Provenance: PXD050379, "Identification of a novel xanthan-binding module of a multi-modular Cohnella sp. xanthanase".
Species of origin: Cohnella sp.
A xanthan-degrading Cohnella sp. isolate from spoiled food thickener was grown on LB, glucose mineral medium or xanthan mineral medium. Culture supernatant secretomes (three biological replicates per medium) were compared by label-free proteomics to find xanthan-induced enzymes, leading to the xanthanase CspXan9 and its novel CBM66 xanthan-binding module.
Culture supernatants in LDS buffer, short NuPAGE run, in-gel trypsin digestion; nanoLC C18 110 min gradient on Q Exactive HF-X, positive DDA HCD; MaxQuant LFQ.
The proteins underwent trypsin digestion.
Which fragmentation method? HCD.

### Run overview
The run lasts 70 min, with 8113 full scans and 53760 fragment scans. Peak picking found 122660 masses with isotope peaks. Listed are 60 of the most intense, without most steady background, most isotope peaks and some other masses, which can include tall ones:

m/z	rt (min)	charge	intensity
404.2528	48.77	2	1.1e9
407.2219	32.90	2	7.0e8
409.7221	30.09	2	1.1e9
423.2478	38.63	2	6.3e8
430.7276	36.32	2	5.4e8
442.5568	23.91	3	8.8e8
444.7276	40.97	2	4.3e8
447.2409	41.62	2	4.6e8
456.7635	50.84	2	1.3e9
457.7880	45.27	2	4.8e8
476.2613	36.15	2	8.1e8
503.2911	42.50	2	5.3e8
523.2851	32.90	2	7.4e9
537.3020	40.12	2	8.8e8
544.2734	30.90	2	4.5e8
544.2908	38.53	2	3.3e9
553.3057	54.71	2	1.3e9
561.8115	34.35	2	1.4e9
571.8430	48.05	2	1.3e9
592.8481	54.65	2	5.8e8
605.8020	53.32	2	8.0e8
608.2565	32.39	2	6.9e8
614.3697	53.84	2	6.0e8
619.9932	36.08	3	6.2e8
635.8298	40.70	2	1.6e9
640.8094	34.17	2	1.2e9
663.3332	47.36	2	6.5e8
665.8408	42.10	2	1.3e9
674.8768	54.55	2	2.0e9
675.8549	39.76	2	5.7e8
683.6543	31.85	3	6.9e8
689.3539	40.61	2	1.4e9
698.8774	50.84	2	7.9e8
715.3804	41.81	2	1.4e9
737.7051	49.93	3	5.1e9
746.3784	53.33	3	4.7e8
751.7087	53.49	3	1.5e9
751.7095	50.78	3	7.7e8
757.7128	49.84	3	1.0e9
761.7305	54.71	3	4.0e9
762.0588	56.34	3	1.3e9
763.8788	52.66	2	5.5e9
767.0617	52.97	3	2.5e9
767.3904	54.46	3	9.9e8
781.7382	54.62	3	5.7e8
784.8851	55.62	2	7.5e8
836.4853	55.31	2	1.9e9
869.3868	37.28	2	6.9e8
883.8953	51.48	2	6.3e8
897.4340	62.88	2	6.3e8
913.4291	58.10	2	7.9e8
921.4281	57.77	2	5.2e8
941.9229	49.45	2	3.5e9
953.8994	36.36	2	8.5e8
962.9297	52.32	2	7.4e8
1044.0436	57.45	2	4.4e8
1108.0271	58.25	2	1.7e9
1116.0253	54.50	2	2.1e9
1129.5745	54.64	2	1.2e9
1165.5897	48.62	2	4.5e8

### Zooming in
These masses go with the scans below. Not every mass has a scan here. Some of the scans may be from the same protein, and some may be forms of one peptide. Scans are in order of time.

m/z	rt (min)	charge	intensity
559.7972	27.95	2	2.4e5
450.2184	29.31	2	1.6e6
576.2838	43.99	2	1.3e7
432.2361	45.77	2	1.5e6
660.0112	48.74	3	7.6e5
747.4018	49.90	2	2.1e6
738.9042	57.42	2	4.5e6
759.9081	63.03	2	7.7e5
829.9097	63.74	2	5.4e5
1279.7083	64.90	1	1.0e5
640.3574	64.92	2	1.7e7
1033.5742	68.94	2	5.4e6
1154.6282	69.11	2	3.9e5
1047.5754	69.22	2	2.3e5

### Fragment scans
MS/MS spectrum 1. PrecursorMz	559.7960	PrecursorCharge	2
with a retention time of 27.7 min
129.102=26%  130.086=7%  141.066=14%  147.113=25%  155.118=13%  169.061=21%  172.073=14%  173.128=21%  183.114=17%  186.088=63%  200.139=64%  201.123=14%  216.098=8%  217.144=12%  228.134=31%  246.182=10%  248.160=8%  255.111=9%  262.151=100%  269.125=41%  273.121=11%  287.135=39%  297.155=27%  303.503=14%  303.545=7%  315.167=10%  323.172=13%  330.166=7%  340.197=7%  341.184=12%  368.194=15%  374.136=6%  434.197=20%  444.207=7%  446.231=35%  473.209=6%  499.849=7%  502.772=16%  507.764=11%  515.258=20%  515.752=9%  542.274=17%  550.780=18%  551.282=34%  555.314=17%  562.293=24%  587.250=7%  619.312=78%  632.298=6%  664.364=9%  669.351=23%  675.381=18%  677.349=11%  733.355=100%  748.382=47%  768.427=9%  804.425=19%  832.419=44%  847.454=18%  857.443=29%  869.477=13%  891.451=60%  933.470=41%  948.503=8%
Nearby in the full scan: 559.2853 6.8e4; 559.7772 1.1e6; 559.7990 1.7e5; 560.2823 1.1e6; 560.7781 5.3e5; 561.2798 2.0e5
Peak labels: 262.151: y2, 200.139: a2, 891.451: y8, 446.231: y8²⁺, 551.282: p-NH3²⁺, 228.134: b2, 857.443: b8, 297.155: b3-H2O, 562.293: y5, 434.197: y4, 804.425: y7, 675.381: y6, 550.780: p-H2O²⁺, 502.772: y9²⁺, 315.167: b3, 444.207: b4, 330.166: int. LSE
Match: NLSELKGDSR
Confidence: 99%
Competing matches: -
Protein: Citrate synthase (citZ, A0ABT6TCM1, Cohnella hashimotonis)

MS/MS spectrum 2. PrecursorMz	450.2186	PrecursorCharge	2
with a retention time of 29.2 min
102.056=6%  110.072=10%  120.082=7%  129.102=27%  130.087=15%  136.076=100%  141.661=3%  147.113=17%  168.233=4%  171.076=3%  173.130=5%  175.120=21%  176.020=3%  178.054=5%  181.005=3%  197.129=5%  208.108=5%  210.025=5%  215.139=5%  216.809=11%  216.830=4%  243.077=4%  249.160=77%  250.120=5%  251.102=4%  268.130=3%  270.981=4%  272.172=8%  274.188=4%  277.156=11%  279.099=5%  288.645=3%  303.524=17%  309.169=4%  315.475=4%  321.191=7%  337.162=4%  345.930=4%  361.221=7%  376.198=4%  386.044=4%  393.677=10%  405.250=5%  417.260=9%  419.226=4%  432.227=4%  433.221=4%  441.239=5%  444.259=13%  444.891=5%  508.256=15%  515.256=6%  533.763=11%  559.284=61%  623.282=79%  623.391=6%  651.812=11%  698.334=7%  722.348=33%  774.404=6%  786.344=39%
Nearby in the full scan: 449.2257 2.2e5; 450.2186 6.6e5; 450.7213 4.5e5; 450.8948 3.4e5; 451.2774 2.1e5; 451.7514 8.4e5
Peak labels: 136.076: imm(Y), 623.282: y5, 249.160: a2, 559.284: y5-CH4SO, 786.344: y6, 722.348: y6-CH4SO, 175.120: y1, 508.256: y4, 444.259: y4-CH4SO, 277.156: b2, 393.677: y6²⁺, 361.221: y3, 279.099: int. YD, 274.188: y2, 251.102: int. YD-CO
Match: LYDM[Oxidation]SVR
Confidence: 99%
Competing matches: -
Protein: Citrate synthase (citZ, A0ABT6TCM1, Cohnella hashimotonis)

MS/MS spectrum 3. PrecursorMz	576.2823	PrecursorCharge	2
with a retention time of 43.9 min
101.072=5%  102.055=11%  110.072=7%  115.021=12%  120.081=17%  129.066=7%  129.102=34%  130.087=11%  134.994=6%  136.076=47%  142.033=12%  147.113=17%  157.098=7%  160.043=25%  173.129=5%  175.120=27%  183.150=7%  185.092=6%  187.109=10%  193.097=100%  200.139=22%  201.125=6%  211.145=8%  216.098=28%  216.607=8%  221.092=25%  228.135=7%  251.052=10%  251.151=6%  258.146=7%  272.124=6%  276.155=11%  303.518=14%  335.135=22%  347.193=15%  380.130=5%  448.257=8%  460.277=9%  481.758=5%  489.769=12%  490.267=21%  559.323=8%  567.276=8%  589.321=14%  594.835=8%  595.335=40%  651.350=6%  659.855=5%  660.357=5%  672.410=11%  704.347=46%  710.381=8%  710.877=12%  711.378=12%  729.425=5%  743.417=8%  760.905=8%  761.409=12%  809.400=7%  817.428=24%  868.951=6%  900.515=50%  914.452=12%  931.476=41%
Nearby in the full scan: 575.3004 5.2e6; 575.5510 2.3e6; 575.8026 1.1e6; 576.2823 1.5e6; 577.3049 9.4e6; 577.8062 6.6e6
Peak labels: 193.097: a2, 136.076: imm(Y), 704.347: y6, 931.476: y8, 129.102: y1-H2O, 221.092: b2, 817.428: y7, 335.135: b3, 200.139: int. NI-CO, 147.113: y1, 347.193: y3, 589.321: y5, 914.452: y8-NH3, 102.055: imm(E), 130.087: y1-NH3, 276.155: y2, 460.277: y4, 567.276: p-H2O²⁺, 258.146: y2-H2O, 228.135: int. NI
Match: GYNIDELAEK
Confidence: 99%
Competing matches: -
Protein: Citrate synthase (citZ, A0ABT6TCM1, Cohnella hashimotonis)

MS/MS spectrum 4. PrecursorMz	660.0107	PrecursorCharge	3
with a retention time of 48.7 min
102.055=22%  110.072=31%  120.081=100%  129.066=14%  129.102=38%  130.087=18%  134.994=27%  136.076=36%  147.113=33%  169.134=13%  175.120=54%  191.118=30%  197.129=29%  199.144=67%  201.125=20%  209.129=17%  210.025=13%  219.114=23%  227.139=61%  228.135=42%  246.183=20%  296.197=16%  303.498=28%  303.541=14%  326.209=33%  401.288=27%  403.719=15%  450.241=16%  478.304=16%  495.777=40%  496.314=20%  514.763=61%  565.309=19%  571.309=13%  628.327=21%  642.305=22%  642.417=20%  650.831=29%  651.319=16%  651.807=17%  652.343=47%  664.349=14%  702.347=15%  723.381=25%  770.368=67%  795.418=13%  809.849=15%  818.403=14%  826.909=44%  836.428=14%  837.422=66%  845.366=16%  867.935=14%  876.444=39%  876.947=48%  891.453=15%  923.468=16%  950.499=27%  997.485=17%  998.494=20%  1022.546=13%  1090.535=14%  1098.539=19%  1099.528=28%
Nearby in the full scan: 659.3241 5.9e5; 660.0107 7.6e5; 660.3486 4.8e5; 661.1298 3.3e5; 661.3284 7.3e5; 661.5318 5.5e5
Peak labels: 120.081: imm(F), 770.368: y14²⁺, 199.144: a2, 837.422: y8, 514.763: b9²⁺, 227.139: b2, 175.120: y1, 876.947: y16²⁺ M+1, 652.343: y6, 826.909: y15²⁺, 228.135: int. LN, 876.444: y16²⁺, 326.209: b3, 110.072: imm(H), 191.118: int. FA-CO, 950.499: y9, 723.381: y7, 219.114: int. FA, 102.055: imm(E), 628.327: b11²⁺, 565.309: y5, 209.129: b2-H2O, 450.241: b8²⁺, 867.935: y16-NH3²⁺, 818.403: y15-NH3²⁺, 571.309: b10²⁺
Match: [Acetyl]-ALVLHADHELNASTFAAR
Confidence: 70%
Competing matches: -
Protein: Citrate synthase (citZ, A0ABT6TCM1, Cohnella hashimotonis), if the peptide is right

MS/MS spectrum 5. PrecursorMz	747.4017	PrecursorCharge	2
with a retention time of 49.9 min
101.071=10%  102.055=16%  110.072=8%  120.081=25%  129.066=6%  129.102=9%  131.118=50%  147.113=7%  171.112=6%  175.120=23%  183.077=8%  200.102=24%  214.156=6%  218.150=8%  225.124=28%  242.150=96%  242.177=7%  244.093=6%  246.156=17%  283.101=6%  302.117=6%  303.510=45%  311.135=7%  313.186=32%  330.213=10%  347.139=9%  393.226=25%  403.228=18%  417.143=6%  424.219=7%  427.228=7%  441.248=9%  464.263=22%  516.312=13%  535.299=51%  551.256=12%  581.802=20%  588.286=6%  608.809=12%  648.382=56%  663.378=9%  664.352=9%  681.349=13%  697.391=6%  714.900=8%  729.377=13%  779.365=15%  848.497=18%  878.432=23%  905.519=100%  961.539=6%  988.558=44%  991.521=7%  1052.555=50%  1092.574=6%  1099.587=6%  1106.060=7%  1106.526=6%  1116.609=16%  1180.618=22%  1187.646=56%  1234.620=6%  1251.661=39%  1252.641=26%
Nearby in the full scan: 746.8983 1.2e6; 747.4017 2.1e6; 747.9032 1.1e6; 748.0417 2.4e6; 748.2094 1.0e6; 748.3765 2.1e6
Peak labels: 905.519: y9, 242.150: b2, 648.382: y6, 535.299: y5, 1052.555: y10, 988.558: y10-CH4SO, 1251.661: y12, 313.186: b3, 225.124: b2-NH3, 120.081: imm(F), 393.226: y3, 200.102: int. QA, 175.120: y1, 1180.618: y11, 464.263: y4, 581.802: y11-H2O²⁺, 848.497: y8, 246.156: y2, 681.349: y13-H2O²⁺, 101.071: imm(Q), 347.139: int. AQM[Oxidation], 441.248: b4, 714.900: p-CH4SO²⁺, 424.219: b4-NH3, 1234.620: y12-NH3, 214.156: a2, 588.286: b5
Match: LQAQM[Oxidation]GTVIAAFAR isolated at M+1
Confidence: 99%
Competing matches: -
Protein: Citrate synthase (citZ, A0ABT6TCM1, Cohnella hashimotonis)

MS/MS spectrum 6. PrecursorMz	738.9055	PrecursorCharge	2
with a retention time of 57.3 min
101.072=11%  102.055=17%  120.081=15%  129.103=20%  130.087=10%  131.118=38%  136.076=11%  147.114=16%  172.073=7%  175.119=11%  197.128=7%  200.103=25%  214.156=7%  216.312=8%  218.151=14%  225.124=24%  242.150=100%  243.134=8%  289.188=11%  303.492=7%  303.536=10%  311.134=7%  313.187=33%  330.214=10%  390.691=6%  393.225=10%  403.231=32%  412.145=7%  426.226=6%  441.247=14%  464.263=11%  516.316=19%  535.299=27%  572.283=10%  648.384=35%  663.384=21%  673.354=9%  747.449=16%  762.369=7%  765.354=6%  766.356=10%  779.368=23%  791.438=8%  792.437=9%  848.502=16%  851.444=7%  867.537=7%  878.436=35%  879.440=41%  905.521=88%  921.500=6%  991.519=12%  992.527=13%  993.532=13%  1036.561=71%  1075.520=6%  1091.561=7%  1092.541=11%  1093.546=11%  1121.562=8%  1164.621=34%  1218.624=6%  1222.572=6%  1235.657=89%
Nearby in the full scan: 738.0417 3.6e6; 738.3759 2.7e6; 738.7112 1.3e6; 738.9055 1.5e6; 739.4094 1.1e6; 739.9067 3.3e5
Peak labels: 242.150: b2, 1235.657: y12, 905.521: y9, 1036.561: y10, 648.384: y6, 1164.621: y11, 313.187: b3, 535.299: y5, 200.103: int. QA, 225.124: b2-NH3, 848.502: y8, 747.449: y7, 120.081: imm(F), 441.247: b4, 464.263: y4, 175.119: y1, 101.072: imm(Q), 393.225: y3, 572.283: b5, 673.354: y13-H2O²⁺, 214.156: a2, 1218.624: y12-NH3
Match: LQAQMGTVIAAFAR
Confidence: 99%
Competing matches: -
Protein: Citrate synthase (citZ, A0ABT6TCM1, Cohnella hashimotonis)
Apparently also in the isolation window: LGEHNIDVLEGNEQFINAAK (3+), giving 147.114: y1, 218.151: y2, 289.188: y3, 403.231: y4, 516.316: y5, 663.384: y6, 779.368: b7, 791.438: y7, 878.436: b8, 991.519: b9

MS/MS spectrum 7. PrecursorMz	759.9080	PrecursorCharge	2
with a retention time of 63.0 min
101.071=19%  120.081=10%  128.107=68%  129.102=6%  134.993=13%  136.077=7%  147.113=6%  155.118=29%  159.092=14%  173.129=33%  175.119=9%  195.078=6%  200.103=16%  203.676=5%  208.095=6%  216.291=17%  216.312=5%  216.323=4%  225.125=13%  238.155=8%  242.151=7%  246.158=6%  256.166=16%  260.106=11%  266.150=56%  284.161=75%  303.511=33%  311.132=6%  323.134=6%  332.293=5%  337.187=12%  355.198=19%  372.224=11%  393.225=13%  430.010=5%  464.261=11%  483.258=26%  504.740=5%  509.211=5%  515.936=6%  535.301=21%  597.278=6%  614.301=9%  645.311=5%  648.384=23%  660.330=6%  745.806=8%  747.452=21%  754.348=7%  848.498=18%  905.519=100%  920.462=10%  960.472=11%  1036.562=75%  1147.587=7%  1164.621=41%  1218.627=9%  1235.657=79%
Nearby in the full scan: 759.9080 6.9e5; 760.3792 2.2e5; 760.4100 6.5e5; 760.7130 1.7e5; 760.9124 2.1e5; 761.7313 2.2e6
Relative to scan 6, this peptide measures about 42.01 Da heavier. Shared peaks include that scan's y5, y6, y7, y8, y9, y10, y11 and y12. Moved by the same mass: scan 6's b2 to 284.161, b3 to 355.198, b4 to 483.258, b5 to 614.301.
Peak labels: 905.519: y9, 1235.657: y12, 284.161: b2, 1036.562: y10, 128.107: a1, 266.150: b2-H2O, 1164.621: y11, 483.258: b4, 648.384: y6, 747.452: y7, 535.301: y5, 101.071: imm(Q), 355.198: b3, 848.498: y8, 200.103: int. QA, 256.166: a2, 393.225: y3, 337.187: b3-H2O, 464.261: y4, 260.106: int. QM, 120.081: imm(F), 1218.627: y12-NH3, 614.301: b5, 175.119: y1, 1147.587: y11-NH3, 246.158: y2
Match: [Acetyl]-LQAQMGTVIAAFAR
Confidence: 75%
Competing matches: -
Protein: Citrate synthase (citZ, A0ABT6TCM1, Cohnella hashimotonis), if the peptide is right

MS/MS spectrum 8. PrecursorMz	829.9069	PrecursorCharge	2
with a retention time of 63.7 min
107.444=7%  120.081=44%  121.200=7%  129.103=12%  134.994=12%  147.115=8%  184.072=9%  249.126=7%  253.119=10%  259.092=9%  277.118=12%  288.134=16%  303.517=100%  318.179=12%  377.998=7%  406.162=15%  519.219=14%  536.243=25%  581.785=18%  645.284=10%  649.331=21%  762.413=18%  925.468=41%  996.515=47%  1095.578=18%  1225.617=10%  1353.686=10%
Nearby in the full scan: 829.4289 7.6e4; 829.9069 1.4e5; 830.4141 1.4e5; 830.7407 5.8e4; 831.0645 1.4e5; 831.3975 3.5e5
Peak labels: 996.515: y8, 120.081: imm(F), 925.468: y7, 536.243: y4, 649.331: y5, 1095.578: y9, 762.413: y6, 288.134: b3-H2O, 406.162: int. FEE, 519.219: y4-NH3, 129.103: y1-H2O, 277.118: int. FE, 318.179: y3, 645.284: b6-H2O, 1353.686: y11, 259.092: int. EE, 147.115: y1
Match: ASFEEVAYLLW[Dioxidation]NGK
Confidence: 90%
Competing matches: -
Protein: Citrate synthase (citZ, A0ABT6TCM1, Cohnella hashimotonis)

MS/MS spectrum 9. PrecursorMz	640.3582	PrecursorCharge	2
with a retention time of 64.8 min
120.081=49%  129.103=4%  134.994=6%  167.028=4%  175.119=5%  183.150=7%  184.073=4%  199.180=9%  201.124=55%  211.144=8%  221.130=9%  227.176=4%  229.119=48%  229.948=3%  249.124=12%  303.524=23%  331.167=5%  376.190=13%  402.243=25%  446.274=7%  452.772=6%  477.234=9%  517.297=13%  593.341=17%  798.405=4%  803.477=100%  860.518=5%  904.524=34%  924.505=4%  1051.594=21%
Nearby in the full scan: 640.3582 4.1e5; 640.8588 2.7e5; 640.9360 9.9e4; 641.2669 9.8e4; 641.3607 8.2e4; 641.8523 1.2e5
Peak labels: 803.477: y7, 201.124: a2, 120.081: imm(F), 229.119: b2, 904.524: y8, 402.243: y7²⁺, 1051.594: y9, 593.341: y5, 376.190: b3, 517.297: y9-H2O²⁺, 249.124: int. FT, 477.234: b4, 221.130: int. FT-CO, 211.144: int. PI, 183.150: int. PI-CO, 446.274: y4, 452.772: y8²⁺, 175.119: y1
Match: DLFTPIFAISR
Confidence: 99%
Competing matches: -
Protein: Citrate synthase (citZ, A0ABT6TCM1, Cohnella hashimotonis)

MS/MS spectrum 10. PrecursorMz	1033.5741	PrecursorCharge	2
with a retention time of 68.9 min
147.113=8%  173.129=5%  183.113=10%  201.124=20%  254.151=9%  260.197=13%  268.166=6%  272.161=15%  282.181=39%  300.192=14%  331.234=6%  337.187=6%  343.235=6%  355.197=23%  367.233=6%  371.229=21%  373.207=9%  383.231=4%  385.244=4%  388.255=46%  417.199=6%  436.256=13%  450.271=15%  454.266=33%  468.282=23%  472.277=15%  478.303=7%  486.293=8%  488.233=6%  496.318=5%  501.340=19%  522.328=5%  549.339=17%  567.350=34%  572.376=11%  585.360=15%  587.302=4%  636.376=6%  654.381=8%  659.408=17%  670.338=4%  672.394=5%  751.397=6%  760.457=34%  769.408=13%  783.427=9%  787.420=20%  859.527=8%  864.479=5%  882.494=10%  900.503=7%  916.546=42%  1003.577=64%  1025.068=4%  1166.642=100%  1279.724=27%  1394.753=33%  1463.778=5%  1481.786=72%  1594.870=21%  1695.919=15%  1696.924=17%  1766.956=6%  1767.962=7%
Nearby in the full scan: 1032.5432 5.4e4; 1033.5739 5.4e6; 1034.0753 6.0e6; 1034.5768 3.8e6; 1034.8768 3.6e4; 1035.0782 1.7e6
Peak labels: 1166.642: y12, 1481.786: y15, 1003.577: y11, 388.255: y4, 916.546: y10, 282.181: b3-H2O, 760.457: y8, 567.350: b6-H2O, 454.266: b5-H2O, 1394.753: y14, 1279.724: y13, 1594.870: y16, 371.229: b4, 787.420: b8, 201.124: b2, 501.340: y5, 659.408: y7, 1696.924: y17 M+1, 472.277: b5, 585.360: b6, 272.161: int. TVA, 1695.919: y17, 300.192: b3, 260.197: y2, 769.408: b8-H2O, 572.376: y6, 183.113: b2-H2O, 882.494: b9-H2O, 254.151: int. TVA-H2O, 373.207: int. TVAT, 147.113: y1, 654.381: b7-H2O, 859.527: y9, 1767.962: y18 M+1, 900.503: b9, 417.199: int. TLSD, 331.234: y3, 1766.956: y18, 343.235: a4, 173.129: a2, 672.394: b7, 1463.778: y15-H2O, 385.244: int. VATL, 1025.068: p-NH3²⁺
Match: VTVATLSDIYSGVTSAIGALK
Confidence: 99%
Competing matches: -
Protein: Citrate synthase (citZ, A0ABT6TCM1, Cohnella hashimotonis)

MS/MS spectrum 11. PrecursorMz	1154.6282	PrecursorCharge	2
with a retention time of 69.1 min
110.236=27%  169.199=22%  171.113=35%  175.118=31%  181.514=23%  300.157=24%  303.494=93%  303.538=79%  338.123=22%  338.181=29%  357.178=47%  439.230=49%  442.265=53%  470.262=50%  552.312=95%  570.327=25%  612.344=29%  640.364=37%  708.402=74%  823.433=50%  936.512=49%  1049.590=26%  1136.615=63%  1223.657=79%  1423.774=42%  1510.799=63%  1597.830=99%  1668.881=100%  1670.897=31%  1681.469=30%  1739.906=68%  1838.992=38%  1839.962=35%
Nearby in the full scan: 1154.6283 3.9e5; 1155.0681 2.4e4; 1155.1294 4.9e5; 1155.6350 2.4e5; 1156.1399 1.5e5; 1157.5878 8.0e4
Peak labels: 1668.881: y16, 1597.830: y15, 552.312: y4, 1223.657: y11, 708.402: y6, 1739.906: y17, 1510.799: y14, 1136.615: y10, 442.265: a5, 470.262: b5, 823.433: y7, 439.230: y3, 936.512: y8, 357.178: b4, 1423.774: y13, 1838.992: y18, 640.364: b7, 171.113: b2, 175.118: y1, 338.181: y2, 612.344: y11²⁺, 1049.590: y9, 300.157: b3
Match: GLEGIVAASSSISSIIDGVLTYR
Confidence: 99%
Competing matches: -
Protein: Citrate synthase (citZ, A0ABT6TCM1, Cohnella hashimotonis)

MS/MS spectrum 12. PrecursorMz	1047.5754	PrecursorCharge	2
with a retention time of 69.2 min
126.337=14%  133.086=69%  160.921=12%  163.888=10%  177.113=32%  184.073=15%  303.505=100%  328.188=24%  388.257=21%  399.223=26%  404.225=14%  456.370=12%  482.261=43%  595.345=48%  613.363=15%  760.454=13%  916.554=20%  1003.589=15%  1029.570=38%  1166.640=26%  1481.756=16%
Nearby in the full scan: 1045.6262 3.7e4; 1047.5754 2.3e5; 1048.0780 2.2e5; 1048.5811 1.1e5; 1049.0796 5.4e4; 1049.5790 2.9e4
Peak labels: 595.345: b6-H2O, 482.261: b5-H2O, 399.223: b4, 1166.640: y12, 328.188: b3, 388.257: y4, 916.554: y10, 1481.756: y15, 613.363: b6, 1003.589: y11, 760.454: y8
Match: [Formyl]-VTVATLSDIYSGVTSAIGALK
Confidence: 40%
Competing matches: -
Protein: Citrate synthase (citZ, A0ABT6TCM1, Cohnella hashimotonis), if the peptide is right

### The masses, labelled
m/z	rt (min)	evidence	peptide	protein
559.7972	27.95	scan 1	NLSELKGDSR	citZ
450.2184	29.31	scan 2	LYDM[Oxidation]SVR	citZ
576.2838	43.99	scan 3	GYNIDELAEK	citZ
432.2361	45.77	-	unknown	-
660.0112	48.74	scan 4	[Acetyl]-ALVLHADHELNASTFAAR (uncertain)	citZ, if the peptide is right
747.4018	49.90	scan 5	LQAQM[Oxidation]GTVIAAFAR isolated at M+1	citZ
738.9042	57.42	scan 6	LQAQMGTVIAAFAR	citZ
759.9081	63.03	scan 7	[Acetyl]-LQAQMGTVIAAFAR (uncertain)	citZ, if the peptide is right
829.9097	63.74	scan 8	ASFEEVAYLLW[Dioxidation]NGK	citZ
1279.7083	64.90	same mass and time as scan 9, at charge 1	DLFTPIFAISR	citZ
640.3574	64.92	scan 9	DLFTPIFAISR	citZ
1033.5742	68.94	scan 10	VTVATLSDIYSGVTSAIGALK	citZ
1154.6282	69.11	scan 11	GLEGIVAASSSISSIIDGVLTYR	citZ
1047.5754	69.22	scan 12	[Formyl]-VTVATLSDIYSGVTSAIGALK (only a guess)	citZ, if the peptide is right

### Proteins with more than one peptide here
- Scans 1, 2, 3, 5, 6, 8, 9, 10 and 11: 8 peptides of Citrate synthase (citZ, A0ABT6TCM1, Cohnella hashimotonis). These scans cover residues 6-52, 122-135, 193-213, 275-291 and 322-332 of its 370 residues. Scans 4, 7 and 12 may belong here too.